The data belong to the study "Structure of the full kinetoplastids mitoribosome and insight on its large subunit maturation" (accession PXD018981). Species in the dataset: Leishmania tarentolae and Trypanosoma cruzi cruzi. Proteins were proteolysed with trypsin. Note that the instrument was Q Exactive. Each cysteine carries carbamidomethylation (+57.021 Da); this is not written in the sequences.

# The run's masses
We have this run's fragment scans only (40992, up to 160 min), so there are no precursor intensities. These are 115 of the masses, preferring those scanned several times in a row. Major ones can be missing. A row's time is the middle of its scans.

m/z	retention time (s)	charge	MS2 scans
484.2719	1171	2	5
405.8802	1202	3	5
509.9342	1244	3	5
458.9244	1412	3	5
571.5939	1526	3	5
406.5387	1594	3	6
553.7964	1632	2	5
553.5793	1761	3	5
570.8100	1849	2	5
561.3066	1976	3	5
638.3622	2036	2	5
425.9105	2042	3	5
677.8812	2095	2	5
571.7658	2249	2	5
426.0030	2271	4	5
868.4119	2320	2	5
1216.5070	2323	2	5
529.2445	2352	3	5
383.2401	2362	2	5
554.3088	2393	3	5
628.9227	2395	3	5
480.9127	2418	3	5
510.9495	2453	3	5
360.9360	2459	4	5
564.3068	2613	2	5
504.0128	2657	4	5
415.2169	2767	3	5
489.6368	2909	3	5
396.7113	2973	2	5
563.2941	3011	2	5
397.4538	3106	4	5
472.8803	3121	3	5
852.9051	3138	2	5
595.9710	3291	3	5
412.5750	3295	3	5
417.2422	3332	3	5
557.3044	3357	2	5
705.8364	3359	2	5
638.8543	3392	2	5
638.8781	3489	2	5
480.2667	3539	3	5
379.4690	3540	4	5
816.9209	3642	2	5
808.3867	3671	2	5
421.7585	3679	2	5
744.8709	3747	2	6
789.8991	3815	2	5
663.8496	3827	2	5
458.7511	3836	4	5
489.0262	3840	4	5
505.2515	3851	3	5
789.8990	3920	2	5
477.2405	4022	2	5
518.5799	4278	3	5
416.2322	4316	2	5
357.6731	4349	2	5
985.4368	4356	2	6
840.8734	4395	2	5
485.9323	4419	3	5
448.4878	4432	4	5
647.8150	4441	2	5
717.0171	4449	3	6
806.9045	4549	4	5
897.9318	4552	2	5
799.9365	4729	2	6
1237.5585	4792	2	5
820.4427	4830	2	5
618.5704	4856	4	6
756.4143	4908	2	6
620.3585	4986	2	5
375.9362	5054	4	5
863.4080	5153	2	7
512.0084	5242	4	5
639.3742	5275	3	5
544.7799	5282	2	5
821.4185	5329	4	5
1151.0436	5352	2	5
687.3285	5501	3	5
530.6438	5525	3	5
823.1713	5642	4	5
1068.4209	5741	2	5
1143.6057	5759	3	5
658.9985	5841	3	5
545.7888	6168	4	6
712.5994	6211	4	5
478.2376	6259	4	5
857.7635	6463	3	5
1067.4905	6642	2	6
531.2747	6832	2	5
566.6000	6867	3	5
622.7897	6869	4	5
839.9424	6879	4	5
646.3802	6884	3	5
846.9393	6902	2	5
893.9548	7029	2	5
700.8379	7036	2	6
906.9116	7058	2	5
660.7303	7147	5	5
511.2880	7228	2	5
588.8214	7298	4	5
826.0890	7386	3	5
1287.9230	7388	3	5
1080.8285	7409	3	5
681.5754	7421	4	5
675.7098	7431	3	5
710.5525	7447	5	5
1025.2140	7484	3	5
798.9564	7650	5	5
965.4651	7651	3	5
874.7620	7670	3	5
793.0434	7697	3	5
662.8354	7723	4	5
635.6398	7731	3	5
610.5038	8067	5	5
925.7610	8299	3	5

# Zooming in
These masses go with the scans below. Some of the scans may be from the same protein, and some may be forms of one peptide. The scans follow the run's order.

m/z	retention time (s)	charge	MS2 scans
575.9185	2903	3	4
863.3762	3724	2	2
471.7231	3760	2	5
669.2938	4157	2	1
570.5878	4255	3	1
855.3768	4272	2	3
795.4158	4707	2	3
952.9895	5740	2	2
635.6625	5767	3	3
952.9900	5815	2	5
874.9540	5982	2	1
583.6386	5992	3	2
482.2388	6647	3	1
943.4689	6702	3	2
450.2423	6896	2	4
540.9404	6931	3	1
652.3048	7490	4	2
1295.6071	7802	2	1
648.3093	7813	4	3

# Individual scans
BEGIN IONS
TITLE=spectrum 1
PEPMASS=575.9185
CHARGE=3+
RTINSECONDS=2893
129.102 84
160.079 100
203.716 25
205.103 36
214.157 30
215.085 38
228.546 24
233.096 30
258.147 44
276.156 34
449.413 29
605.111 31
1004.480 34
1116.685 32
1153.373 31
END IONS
Peak assignments: {"y2 +EK": 276.156, "y9": 1004.480, "b2 +MT": 233.096, "y1-H2O": 129.102, "y2-H2O": 258.147, "b2-H2O": 215.085, "a2": 205.103}
Peptide: MTEM[Oxidation]AAAAADAERDEK (confidence 55%)

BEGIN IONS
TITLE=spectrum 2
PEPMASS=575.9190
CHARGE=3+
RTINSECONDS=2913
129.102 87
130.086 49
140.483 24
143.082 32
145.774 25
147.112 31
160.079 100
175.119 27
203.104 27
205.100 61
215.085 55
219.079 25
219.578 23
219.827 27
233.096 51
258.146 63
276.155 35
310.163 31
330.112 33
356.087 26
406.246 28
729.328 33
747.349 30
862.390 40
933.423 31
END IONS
Peak assignments: {"y1 +K": 147.112, "y2 +E": 276.155, "y6": 747.349, "y7 +D": 862.390, "y8 +A": 933.423, "b2 +MT": 233.096, "y1-H2O": 129.102, "y1-NH3": 130.086, "y2-H2O": 258.146, "b2-H2O": 215.085, "a2": 205.100, "internal-AA": 143.082, "internal-M[Oxidation]A": 219.079}
Peptide: MTEM[Oxidation]AAAAADAERDEK (confidence 90%)

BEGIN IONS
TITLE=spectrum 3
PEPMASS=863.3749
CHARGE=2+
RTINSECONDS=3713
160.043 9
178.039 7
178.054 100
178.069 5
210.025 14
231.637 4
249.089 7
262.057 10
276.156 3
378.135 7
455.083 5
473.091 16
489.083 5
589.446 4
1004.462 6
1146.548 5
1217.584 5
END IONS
Peak assignments: {"y2 +EK": 276.156, "y9": 1004.462, "y11 +AA": 1146.548, "y12 +A": 1217.584, "b2 +M[Oxidation]T": 249.089, "b3 +E": 378.135}
Peptide: M[Oxidation]TEMAAAAADAERDEK (confidence 85%)

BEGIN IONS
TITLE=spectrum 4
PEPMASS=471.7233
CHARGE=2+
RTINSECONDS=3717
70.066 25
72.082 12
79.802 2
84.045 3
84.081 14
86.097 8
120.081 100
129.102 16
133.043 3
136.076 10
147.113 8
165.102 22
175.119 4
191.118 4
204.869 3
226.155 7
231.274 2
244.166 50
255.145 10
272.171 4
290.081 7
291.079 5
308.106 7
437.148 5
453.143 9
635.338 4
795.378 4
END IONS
Peak assignments: {"y1 +K": 147.113, "y2 +P": 244.166, "y5 +EYV": 635.338, "y6 +C": 795.378, "b2 +FC": 308.106, "b3 +E": 437.148, "y1-H2O": 129.102, "y2-H2O": 226.155, "internal-CE": 290.081, "internal-CEY": 453.143, "imm(P)": 70.066, "imm(V)": 72.082, "imm(E-H2O)": 84.045, "imm(K-NH3)": 84.081, "imm(F)": 120.081, "imm(C(cam))": 133.043, "imm(Y)": 136.076}
Peptide: FCEYVPK (confidence 99%)

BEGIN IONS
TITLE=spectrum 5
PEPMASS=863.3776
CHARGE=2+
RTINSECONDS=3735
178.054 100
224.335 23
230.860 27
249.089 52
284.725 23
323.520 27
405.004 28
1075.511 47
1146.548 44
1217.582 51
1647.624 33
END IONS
The same precursor as scan 3 and at about the same time. Shared peaks include that scan's b2, y11 and y12.
Peak assignments: {"y10": 1075.511, "y11 +A": 1146.548, "y12 +A": 1217.582, "b2 +M[Oxidation]T": 249.089}
Peptide: M[Oxidation]TEMAAAAADAERDEK (confidence 85%); or MTEM[Oxidation]AAAAADAERDEK (confidence 5%)

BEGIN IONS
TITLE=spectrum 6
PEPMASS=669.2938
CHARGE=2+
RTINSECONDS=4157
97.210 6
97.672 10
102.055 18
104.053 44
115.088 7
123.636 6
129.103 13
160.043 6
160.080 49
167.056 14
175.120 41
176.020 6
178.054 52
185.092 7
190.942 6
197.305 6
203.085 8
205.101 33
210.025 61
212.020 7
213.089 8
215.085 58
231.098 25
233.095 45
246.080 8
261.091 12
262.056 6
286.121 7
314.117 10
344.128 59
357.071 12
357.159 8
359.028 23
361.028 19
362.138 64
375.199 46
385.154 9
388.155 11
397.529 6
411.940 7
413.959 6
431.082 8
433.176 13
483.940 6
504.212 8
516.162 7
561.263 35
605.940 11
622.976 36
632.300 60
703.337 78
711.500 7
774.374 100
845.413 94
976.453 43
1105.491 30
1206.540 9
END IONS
Peak assignments: {"y1 +R": 175.120, "y3 +AE": 375.199, "y5 +AD": 561.263, "y6 +A": 632.300, "y7 +A": 703.337, "y8 +A": 774.374, "y9 +A": 845.413, "y10 +M": 976.453, "y11 +E": 1105.491, "y12 +T": 1206.540, "b2 +MT": 233.095, "b3 +E": 362.138, "b2-H2O": 215.085, "b3-H2O": 344.128, "a2": 205.101, "internal-MA": 203.085, "internal-TE-H2O": 213.089, "internal-TE": 231.098, "internal-EM": 261.091, "internal-TEMA": 433.176, "imm(E)": 102.055, "imm(M)": 104.053}
Peptide: MTEMAAAAADAER (confidence 99%)

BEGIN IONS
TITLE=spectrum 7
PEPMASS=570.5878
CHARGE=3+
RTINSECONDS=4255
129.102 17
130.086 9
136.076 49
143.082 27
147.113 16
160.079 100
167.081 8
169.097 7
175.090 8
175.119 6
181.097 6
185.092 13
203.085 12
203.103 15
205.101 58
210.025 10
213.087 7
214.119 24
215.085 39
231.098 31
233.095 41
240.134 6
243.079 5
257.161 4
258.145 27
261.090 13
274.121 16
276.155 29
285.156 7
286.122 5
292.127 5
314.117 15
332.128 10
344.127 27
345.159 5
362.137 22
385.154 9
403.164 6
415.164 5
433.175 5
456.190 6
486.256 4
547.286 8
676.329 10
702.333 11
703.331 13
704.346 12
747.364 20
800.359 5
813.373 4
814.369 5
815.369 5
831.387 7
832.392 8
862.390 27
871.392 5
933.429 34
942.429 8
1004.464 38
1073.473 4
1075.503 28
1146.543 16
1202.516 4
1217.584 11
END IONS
Compared with scan 2, this peptide measures about 15.99 Da lighter. The peaks in common include that scan's b2, y1, y2, y6, y7 and y8.
Peak assignments: {"y1 +K": 147.113, "y2 +E": 276.155, "y4 +RD": 547.286, "y5 +E": 676.329, "y6 +A": 747.364, "y7 +D": 862.390, "y8 +A": 933.429, "y9 +A": 1004.464, "y10 +A": 1075.503, "y11 +A": 1146.543, "y12 +A": 1217.584, "b2 +MT": 233.095, "b3 +E": 362.137, "y1-H2O": 129.102, "y1-NH3": 130.086, "y2-H2O": 258.145, "b2-H2O": 215.085, "b3-H2O": 344.127, "a2": 205.101, "internal-AA": 143.082, "internal-MA-CO": 175.090, "internal-MA": 203.085, "internal-TE-CO": 203.103, "internal-TE-H2O": 213.087, "internal-AAA": 214.119, "internal-TE": 231.098, "internal-EM-H2O": 243.079, "internal-EM": 261.090, "internal-MAA": 274.121, "internal-AAAA": 285.156, "internal-EMA-H2O": 314.117, "internal-EMA": 332.128, "internal-MAAA": 345.159, "internal-EMAA": 403.164, "internal-TEMA": 433.175}
Peptide: MTEMAAAAADAERDEK (confidence 99%)

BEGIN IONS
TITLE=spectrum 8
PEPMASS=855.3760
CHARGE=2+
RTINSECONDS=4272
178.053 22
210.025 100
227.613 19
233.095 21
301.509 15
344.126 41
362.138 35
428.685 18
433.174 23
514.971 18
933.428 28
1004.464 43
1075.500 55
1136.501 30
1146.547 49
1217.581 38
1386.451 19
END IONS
Same neutral mass as scan 7, in a different charge state and at about the same time. Recurring here: that scan's b2, b3, y8, y9, y10, y11 and y12.
Peak assignments: {"y8": 933.428, "y9 +A": 1004.464, "y10 +A": 1075.500, "y11 +A": 1146.547, "y12 +A": 1217.581, "b2 +MT": 233.095, "b3 +E": 362.138, "b3-H2O": 344.126, "internal-TEMA": 433.174}
Peptide: MTEMAAAAADAERDEK (confidence 90%)

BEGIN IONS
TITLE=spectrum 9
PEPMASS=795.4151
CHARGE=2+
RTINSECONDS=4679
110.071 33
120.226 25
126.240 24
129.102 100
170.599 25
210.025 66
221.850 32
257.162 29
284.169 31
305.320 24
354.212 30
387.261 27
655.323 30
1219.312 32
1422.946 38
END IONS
Peak assignments: {"y2 +HK": 284.169, "b2 +KQ": 257.162, "y1-H2O": 129.102, "imm(H)": 110.071}
Peptide: KQFDVQYHIFHK (confidence 60%)

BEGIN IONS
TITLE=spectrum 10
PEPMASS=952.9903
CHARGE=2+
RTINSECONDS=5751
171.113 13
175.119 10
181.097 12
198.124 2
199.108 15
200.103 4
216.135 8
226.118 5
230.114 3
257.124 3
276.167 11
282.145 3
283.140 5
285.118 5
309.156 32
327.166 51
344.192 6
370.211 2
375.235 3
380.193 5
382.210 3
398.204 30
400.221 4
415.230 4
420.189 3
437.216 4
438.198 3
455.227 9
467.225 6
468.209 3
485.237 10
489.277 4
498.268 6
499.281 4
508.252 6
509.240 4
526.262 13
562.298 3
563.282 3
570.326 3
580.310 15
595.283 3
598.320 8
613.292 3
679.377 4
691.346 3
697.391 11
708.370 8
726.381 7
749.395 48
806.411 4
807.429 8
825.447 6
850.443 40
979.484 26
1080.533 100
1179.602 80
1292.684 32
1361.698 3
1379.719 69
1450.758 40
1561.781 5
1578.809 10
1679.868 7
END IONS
Peak assignments: {"y1 +R": 175.119, "y2 +T": 276.167, "y3 +V": 375.235, "y4 +N": 489.277, "y6 +PY": 749.395, "y7 +T": 850.443, "y8 +E": 979.484, "y9 +T": 1080.533, "y10 +V": 1179.602, "y11 +L": 1292.684, "y12 +S": 1379.719, "y13 +A": 1450.758, "y14 +Q": 1578.809, "y15 +T": 1679.868, "b3 +GAP": 226.118, "b4 +T": 327.166, "b5 +Q": 455.227, "b6 +A": 526.262, "b7 +S": 613.292, "b8 +L": 726.381, "b9 +V": 825.447, "y12-H2O": 1361.698, "y14-NH3": 1561.781, "b4-H2O": 309.156, "b5-H2O": 437.216, "b5-NH3": 438.198, "b6-H2O": 508.252, "b6-NH3": 509.240, "b7-H2O": 595.283, "b8-H2O": 708.370, "b9-H2O": 807.429, "a3": 198.124, "a6": 498.268, "internal-PT-CO": 171.113, "internal-PT-H2O": 181.097, "internal-PT": 199.108, "internal-QA": 200.103, "internal-TQ": 230.114, "internal-APTQ": 398.204, "internal-QASL": 400.221, "internal-PTQAS": 485.237, "internal-PTQASL": 598.320}
Peptide: GAPTQASLVTETPYNVTR (confidence 99%)

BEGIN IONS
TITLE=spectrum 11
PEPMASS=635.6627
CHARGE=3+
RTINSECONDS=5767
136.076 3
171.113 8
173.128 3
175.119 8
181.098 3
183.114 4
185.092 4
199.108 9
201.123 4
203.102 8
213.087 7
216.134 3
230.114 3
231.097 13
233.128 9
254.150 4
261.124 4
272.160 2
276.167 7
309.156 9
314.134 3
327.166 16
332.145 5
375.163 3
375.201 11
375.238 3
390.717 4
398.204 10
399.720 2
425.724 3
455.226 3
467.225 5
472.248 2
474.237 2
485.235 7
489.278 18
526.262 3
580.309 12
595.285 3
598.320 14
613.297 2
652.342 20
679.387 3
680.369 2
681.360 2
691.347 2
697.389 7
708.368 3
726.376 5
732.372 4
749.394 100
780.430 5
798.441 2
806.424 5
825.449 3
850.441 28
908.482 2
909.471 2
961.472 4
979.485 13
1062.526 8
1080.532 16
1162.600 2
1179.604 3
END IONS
The same neutral mass as scan 10, at another charge and at about the same time. Shared peaks include scan 10's y2, y3, y4, y6, y7, y8, y9 and y10.
Peak assignments: {"y1 +R": 175.119, "y2 +T": 276.167, "y3 +V": 375.238, "y4 +N": 489.278, "y5 +Y": 652.342, "y6 +P": 749.394, "y6(2+)": 375.201, "y7 +T": 850.441, "y7(2+)": 425.724, "y8 +E": 979.485, "y9 +T": 1080.532, "y10 +V": 1179.604, "b4": 327.166, "b5 +Q": 455.226, "b6 +A": 526.262, "b7 +S": 613.297, "b8 +L": 726.376, "b9 +V": 825.449, "y4-NH3": 472.248, "y6-NH3": 732.372, "y8-H2O": 961.472, "y9-H2O": 1062.526, "y12-H2O(2+)": 681.360, "b4-H2O": 309.156, "b7-H2O": 595.285, "b8-H2O": 708.368, "b10-H2O": 908.482, "b10-NH3": 909.471, "internal-PT-CO": 171.113, "internal-SL-CO": 173.128, "internal-PT-H2O": 181.098, "internal-SL-H2O": 183.114, "internal-PT": 199.108, "internal-SL": 201.123, "internal-TE-CO": 203.102, "internal-TE-H2O": 213.087, "internal-TQ": 230.114, "internal-TE": 231.097, "internal-PY-CO": 233.128, "internal-ASL-H2O": 254.150, "internal-PY": 261.124, "internal-ASL": 272.160, "internal-TET-H2O": 314.134, "internal-TET": 332.145, "internal-PYN": 375.163, "internal-APTQ": 398.204, "internal-PYNV": 474.237, "internal-PTQAS": 485.235, "internal-PTQASL": 598.320, "imm(Y)": 136.076}
Peptide: GAPTQASLVTETPYNVTR (confidence 99%)

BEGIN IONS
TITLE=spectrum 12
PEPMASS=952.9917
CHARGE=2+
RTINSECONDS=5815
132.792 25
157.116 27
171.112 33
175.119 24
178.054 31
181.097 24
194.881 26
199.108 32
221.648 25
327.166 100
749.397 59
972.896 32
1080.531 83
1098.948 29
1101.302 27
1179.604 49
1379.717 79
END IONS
The same neutral mass as scan 11, in a different charge state. Shared peaks include that scan's b4, y1, y6, y9 and y10.
Peak assignments: {"y1 +R": 175.119, "y6": 749.397, "y9 +TET": 1080.531, "y10 +V": 1179.604, "y12 +SL": 1379.717, "b4": 327.166, "internal-PT-CO": 171.112, "internal-PT-H2O": 181.097, "internal-PT": 199.108}
Peptide: GAPTQASLVTETPYNVTR (confidence 90%)

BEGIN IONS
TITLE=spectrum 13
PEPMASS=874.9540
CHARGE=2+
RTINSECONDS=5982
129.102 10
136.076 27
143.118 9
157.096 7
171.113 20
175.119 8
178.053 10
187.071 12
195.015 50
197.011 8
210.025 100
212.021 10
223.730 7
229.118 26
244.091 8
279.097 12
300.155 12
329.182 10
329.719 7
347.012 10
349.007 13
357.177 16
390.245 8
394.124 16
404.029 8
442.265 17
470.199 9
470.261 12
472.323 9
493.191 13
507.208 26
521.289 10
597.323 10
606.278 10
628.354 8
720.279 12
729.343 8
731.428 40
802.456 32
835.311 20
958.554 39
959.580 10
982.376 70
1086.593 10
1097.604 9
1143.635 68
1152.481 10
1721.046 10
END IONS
Peak assignments: {"y3 +SRK": 390.245, "y4 +M": 521.289, "y6 +PL": 731.428, "y7 +A": 802.456, "y9 +GV": 958.554, "y10 +Q": 1086.593, "y11 +G": 1143.635, "b2 +ID": 229.118, "b4 +YD": 507.208, "b5 +V": 606.278, "y1-H2O": 129.102, "y8-H2O(2+)": 442.265, "internal-DYD": 394.124, "internal-DYDV": 493.191, "imm(Y)": 136.076}
Peptide: IDYDVGQGVAPLMSRK (confidence 99%)

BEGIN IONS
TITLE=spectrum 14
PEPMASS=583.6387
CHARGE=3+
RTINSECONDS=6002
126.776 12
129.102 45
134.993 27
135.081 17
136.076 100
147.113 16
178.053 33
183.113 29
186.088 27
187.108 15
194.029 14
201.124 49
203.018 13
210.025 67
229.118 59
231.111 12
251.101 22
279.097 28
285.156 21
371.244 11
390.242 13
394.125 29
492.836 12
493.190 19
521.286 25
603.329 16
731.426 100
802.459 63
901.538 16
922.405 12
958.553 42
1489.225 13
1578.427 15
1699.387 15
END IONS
The same neutral mass as scan 13, in a different charge state and at about the same time. The peaks in common include scan 13's b2, y3, y4, y6, y7 and y9.
Peak assignments: {"y1 +K": 147.113, "y3 +SR": 390.242, "y4 +M": 521.286, "y6 +PL": 731.426, "y7 +A": 802.459, "y8 +V": 901.538, "y9 +G": 958.553, "b2 +ID": 229.118, "y1-H2O": 129.102, "a2": 201.124, "internal-GQ": 186.088, "internal-DY-CO": 251.101, "internal-DY": 279.097, "internal-VGQ": 285.156, "internal-DYD": 394.125, "internal-DYDV": 493.190, "imm(Y)": 136.076}
Peptide: IDYDVGQGVAPLMSRK (confidence 99%)

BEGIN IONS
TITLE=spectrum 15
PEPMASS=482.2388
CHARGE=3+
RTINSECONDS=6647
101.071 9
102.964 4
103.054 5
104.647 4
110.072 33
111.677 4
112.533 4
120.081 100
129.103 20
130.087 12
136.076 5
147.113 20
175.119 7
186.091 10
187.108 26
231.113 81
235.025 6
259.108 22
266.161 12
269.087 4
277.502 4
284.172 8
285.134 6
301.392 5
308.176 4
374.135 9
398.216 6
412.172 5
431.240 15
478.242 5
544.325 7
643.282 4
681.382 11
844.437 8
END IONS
Peak assignments: {"y1 +K": 147.113, "y2 +H": 284.172, "y3 +F": 431.240, "y4 +I": 544.325, "y5 +H": 681.382, "b2 +[Gln->pyro-Glu]-QF": 259.108, "b3 +D": 374.135, "y1-H2O": 129.103, "y1-NH3": 130.087, "y2-H2O": 266.161, "y7-NH3(2+)": 478.242, "a2": 231.113, "internal-FH": 285.134, "internal-HIF": 398.216, "imm(Q)": 101.071, "imm(H)": 110.072, "imm(F)": 120.081, "imm(Y)": 136.076}
Peptide: [Gln->pyro-Glu]-QFDVQYHIFHK (confidence 99%)

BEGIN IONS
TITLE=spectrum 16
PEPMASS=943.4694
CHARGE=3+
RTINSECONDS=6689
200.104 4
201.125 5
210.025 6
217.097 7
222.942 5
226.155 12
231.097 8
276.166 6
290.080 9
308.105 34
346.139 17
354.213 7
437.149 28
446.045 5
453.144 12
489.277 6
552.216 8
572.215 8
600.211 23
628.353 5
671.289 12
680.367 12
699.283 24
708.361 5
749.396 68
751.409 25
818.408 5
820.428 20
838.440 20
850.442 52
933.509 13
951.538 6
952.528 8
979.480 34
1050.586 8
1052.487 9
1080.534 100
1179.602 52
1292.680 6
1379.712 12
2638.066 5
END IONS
Relative to scan 12, this peptide measures about 923.42 Da heavier. The peaks in common include scan 12's y6, y9, y10 and y12.
Peak assignments: {"y2 +TR": 276.166, "y4 +NV": 489.277, "y6 +PY": 749.396, "y7 +T": 850.442, "y8 +E": 979.480, "y9 +T": 1080.534, "y10 +V": 1179.602, "y11 +L": 1292.680, "y12 +S": 1379.712, "b2 +FC": 308.105, "b3 +E": 437.149, "b4 +Y": 600.211, "b5 +V": 699.283, "b9": 1052.487, "a4": 572.215, "a5": 671.289, "internal-QA": 200.104, "internal-SL": 201.125, "internal-PK": 226.155, "internal-TE": 231.097, "internal-CE": 290.080, "internal-PKGA": 354.213, "internal-CEY": 453.144, "internal-CEYV": 552.216}
Peptide: FCEYVPKGAPTQASLVTETPYNVTR (confidence 99%)

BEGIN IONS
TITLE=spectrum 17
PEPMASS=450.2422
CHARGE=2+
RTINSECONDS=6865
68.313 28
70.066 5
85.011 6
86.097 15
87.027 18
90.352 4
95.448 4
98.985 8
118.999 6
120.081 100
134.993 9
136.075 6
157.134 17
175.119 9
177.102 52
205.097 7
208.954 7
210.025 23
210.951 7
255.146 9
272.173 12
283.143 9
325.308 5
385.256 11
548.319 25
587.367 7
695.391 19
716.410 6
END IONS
Peak assignments: {"y1 +R": 175.119, "y2 +P": 272.173, "y3 +L": 385.256, "y4 +Y": 548.319, "y5 +F": 695.391, "b2 +GF": 205.097, "y2-NH3": 255.146, "a2": 177.102, "imm(P)": 70.066, "imm(L/I)": 86.097, "imm(F)": 120.081, "imm(Y)": 136.075}
Peptide: GFFYLPR (confidence 99%)

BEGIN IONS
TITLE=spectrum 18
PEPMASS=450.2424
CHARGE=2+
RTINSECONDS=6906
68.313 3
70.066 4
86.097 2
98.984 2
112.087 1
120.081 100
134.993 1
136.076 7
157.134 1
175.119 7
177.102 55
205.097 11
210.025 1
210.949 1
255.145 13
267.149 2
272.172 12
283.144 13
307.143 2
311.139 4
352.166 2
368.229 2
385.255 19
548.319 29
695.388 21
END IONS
The same precursor as scan 17. Recurring here: that scan's b2, y1, y2, y3, y4 and y5.
Peak assignments: {"y1 +R": 175.119, "y2 +P": 272.172, "y3 +L": 385.255, "y4 +Y": 548.319, "y5 +F": 695.388, "b2 +GF": 205.097, "b3 +F": 352.166, "y2-NH3": 255.145, "y3-NH3": 368.229, "a2": 177.102, "internal-FY-CO": 283.144, "internal-FY": 311.139, "imm(P)": 70.066, "imm(L/I)": 86.097, "imm(R-NH3)": 112.087, "imm(F)": 120.081, "imm(Y)": 136.076}
Peptide: GFFYLPR (confidence 99%)

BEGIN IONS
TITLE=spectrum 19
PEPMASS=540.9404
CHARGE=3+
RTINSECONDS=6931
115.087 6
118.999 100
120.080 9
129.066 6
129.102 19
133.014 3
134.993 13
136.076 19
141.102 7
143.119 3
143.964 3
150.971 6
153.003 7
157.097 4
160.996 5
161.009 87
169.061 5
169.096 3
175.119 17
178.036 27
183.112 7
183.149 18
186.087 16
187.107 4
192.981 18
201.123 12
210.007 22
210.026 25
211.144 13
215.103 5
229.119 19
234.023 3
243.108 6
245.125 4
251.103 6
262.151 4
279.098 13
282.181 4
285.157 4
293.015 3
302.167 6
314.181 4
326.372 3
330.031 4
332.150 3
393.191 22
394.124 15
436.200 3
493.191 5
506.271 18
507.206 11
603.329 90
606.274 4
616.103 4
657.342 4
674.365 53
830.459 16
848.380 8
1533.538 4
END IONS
Compared with scan 13, the neutral mass is about 128.09 Da lighter. The peaks in common include scan 13's b2, b4 and b5. Moved by the same mass: that scan's y3 to 262.151 (y2 here), y4 to 393.191 (y3 here), y6 to 603.329 (y5 here), y7 to 674.365 (y6 here), y9 to 830.459 (y8 here).
Peak assignments: {"y1 +R": 175.119, "y2 +S": 262.151, "y3 +M": 393.191, "y4 +L": 506.271, "y5 +P": 603.329, "y5(2+)": 302.167, "y6 +A": 674.365, "y8 +GV": 830.459, "b2 +ID": 229.119, "b4 +YD": 507.206, "b5 +V": 606.274, "b8 +GQG": 848.380, "y2-NH3": 245.125, "y6-NH3": 657.342, "a2": 201.123, "internal-GQG": 243.108, "internal-APL": 282.181, "internal-VGQ": 285.157, "internal-DYD": 394.124, "internal-DYDV": 493.191, "imm(Y)": 136.076}
Peptide: IDYDVGQGVAPLMSR (confidence 99%)

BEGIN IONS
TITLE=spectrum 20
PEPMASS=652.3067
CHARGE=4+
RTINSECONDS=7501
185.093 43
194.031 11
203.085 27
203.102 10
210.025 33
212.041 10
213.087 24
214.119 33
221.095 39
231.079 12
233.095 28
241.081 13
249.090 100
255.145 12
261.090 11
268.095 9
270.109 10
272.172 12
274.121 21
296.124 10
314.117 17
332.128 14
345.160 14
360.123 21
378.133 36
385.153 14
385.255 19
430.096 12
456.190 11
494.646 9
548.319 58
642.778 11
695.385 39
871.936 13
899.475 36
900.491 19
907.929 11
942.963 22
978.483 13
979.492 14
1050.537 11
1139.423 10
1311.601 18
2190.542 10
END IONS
Against scan 18, the neutral mass is about 1706.73 Da heavier. Recurring here: scan 18's y2, y3, y4 and y5.
Peak assignments: {"y2 +PR": 272.172, "y3 +L": 385.255, "y4 +Y": 548.319, "y5 +F": 695.385, "y7 +GF": 899.475, "y14(2+)": 871.936, "y16(2+) +AA": 942.963, "y17(2+) +A": 978.483, "b2 +M[Oxidation]T": 249.090, "b3 +E": 378.133, "y2-NH3": 255.145, "b2-CH4SO": 185.093, "b2-H2O": 231.079, "b3-H2O": 360.123, "a2": 221.095, "internal-MA": 203.085, "internal-AAA": 214.119, "internal-EM-CO": 233.095, "internal-EM": 261.090, "internal-MAA": 274.121, "internal-EMA-H2O": 314.117, "internal-EMA": 332.128, "internal-MAAA": 345.160}
Peptide: M[Oxidation]TEMAAAAADAERDEKGFFYLPR (confidence 90%)

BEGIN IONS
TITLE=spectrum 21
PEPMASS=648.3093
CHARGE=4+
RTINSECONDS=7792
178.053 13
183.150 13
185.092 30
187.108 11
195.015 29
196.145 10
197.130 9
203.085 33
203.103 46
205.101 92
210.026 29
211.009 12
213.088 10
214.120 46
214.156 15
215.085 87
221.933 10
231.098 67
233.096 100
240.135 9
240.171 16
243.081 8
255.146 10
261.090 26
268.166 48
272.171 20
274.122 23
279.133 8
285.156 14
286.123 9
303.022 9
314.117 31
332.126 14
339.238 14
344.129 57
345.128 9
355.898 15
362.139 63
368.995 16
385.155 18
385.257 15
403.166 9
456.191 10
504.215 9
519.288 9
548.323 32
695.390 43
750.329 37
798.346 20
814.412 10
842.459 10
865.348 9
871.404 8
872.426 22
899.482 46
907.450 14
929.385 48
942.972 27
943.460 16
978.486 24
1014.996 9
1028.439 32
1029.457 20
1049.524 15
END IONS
Relative to scan 20, the neutral mass is about 15.99 Da lighter. Recurring here: that scan's y2, y3, y4, y5, y7, y16(2+) and y17(2+). Moved by the same mass: that scan's b2 to 233.096, b3 to 362.139.
Peak assignments: {"y2 +PR": 272.171, "y3 +L": 385.257, "y4 +Y": 548.323, "y5 +F": 695.390, "y6 +F": 842.459, "y7 +G": 899.482, "y13(2+)": 814.412, "y15(2+) +AD": 907.450, "y16(2+) +A": 942.972, "y17(2+) +A": 978.486, "y19(2+) +AA": 1049.524, "b2 +MT": 233.096, "b3 +E": 362.139, "y2-NH3": 255.146, "b2-H2O": 215.085, "b3-H2O": 344.129, "a2": 205.101, "internal-MA": 203.085, "internal-TE-CO": 203.103, "internal-TE-H2O": 213.088, "internal-AAA": 214.120, "internal-TE": 231.098, "internal-EM-H2O": 243.081, "internal-EM": 261.090, "internal-MAA": 274.122, "internal-AAAA": 285.156, "internal-EMA-H2O": 314.117, "internal-EMA": 332.126, "internal-EMAA": 403.166}
Peptide: MTEMAAAAADAERDEKGFFYLPR (confidence 99%)

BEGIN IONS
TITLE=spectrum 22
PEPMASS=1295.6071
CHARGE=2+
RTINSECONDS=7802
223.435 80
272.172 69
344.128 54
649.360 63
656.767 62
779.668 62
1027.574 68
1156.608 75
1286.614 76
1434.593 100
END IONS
Peak assignments: {"y2 +PR": 272.172, "y8": 1027.574, "y9 +E": 1156.608, "b14": 1434.593, "b3-H2O": 344.128, "prec-H2O(2+)": 1286.614}
Peptide: MTEMAAAAADAERDEKGFFYLPR (confidence 60%)

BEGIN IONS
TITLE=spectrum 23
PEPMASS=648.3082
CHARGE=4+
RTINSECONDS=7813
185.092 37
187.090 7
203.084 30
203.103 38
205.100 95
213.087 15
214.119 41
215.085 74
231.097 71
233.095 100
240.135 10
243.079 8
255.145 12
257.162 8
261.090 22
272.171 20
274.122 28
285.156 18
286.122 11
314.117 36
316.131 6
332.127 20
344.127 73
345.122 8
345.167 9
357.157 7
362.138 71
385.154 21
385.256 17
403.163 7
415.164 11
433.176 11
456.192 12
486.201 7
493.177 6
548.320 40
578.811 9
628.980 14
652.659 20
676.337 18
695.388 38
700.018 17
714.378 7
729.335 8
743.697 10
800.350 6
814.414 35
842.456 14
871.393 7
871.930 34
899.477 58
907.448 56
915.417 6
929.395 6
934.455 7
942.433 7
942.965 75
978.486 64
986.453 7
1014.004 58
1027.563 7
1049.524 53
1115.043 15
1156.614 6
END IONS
Same precursor as scan 21 and at about the same time. Recurring here: that scan's y5, y6, y7, y13(2+), y15(2+), y16(2+), y17(2+) and y19(2+).
Peak assignments: {"y2 +PR": 272.171, "y3 +L": 385.256, "y4 +Y": 548.320, "y5 +F": 695.388, "y6 +F": 842.456, "y7 +G": 899.477, "y8 +K": 1027.563, "y9 +E": 1156.614, "y9(2+)": 578.811, "y11(2+) +RD": 714.378, "y13(2+) +AE": 814.414, "y14(2+) +D": 871.930, "y15(2+) +A": 907.448, "y16(2+) +A": 942.965, "y16(3+)": 628.980, "y17(2+) +A": 978.486, "y17(3+)": 652.659, "y18(2+) +A": 1014.004, "y18(3+)": 676.337, "y19(2+) +A": 1049.524, "y19(3+)": 700.018, "y20(2+) +M": 1115.043, "y20(3+)": 743.697, "b2 +MT": 233.095, "b3 +E": 362.138, "b4 +M": 493.177, "y2-NH3": 255.145, "y16-NH3(2+)": 934.455, "b2-H2O": 215.085, "b3-H2O": 344.127, "a2": 205.100, "internal-MA": 203.084, "internal-TE-CO": 203.103, "internal-TE-H2O": 213.087, "internal-AAA": 214.119, "internal-TE": 231.097, "internal-EM-H2O": 243.079, "internal-EM": 261.090, "internal-MAA": 274.122, "internal-AAAA": 285.156, "internal-EMA-H2O": 314.117, "internal-EMA": 332.127, "internal-EMAA": 403.163, "internal-TEMA": 433.176}
Peptide: MTEMAAAAADAERDEKGFFYLPR (confidence 99%)

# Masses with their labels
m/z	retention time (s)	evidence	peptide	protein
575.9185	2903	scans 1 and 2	MTEM[Oxidation]AAAAADAERDEK	Superoxide dismutase, putative (A0A640KMR3)
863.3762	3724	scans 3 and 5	M[Oxidation]TEMAAAAADAERDEK	Superoxide dismutase, putative (A0A640KMR3)
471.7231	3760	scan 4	FCEYVPK	Superoxide dismutase, putative (A0A640KMR3)
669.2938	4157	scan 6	MTEMAAAAADAER	Superoxide dismutase, putative (A0A640KMR3)
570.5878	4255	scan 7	MTEMAAAAADAERDEK	Superoxide dismutase, putative (A0A640KMR3)
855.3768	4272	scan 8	MTEMAAAAADAERDEK	Superoxide dismutase, putative (A0A640KMR3)
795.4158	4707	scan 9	KQFDVQYHIFHK (uncertain)	Superoxide dismutase, putative (A0A640KMR3), if the peptide is right
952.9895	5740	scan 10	GAPTQASLVTETPYNVTR	Superoxide dismutase, putative (A0A640KMR3)
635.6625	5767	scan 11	GAPTQASLVTETPYNVTR	Superoxide dismutase, putative (A0A640KMR3)
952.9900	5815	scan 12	GAPTQASLVTETPYNVTR	Superoxide dismutase, putative (A0A640KMR3)
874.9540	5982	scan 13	IDYDVGQGVAPLMSRK	Superoxide dismutase, putative (A0A640KMR3)
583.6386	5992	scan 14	IDYDVGQGVAPLMSRK	Superoxide dismutase, putative (A0A640KMR3)
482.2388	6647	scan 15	[Gln->pyro-Glu]-QFDVQYHIFHK	Superoxide dismutase, putative (A0A640KMR3)
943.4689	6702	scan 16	FCEYVPKGAPTQASLVTETPYNVTR	Superoxide dismutase, putative (A0A640KMR3)
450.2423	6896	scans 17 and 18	GFFYLPR	Superoxide dismutase, putative (A0A640KMR3)
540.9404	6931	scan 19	IDYDVGQGVAPLMSR	Superoxide dismutase, putative (A0A640KMR3)
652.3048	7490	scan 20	M[Oxidation]TEMAAAAADAERDEKGFFYLPR	Superoxide dismutase, putative (A0A640KMR3)
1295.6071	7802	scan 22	MTEMAAAAADAERDEKGFFYLPR (uncertain)	Superoxide dismutase, putative (A0A640KMR3), if the peptide is right
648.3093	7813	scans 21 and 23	MTEMAAAAADAERDEKGFFYLPR	Superoxide dismutase, putative (A0A640KMR3)

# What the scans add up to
- Scans 2, 3, 4, 5, 6, 7, 8, 10, 11, 12, 13, 14, 15, 16, 17, 18, 19, 20, 21 and 23: 10 peptides of Superoxide dismutase, putative (LtaPh_3027600, A0A640KMR3). These scans cover residues 9-33 and 37-86 of its 268 residues. Scans 1, 9 and 22 may belong here too.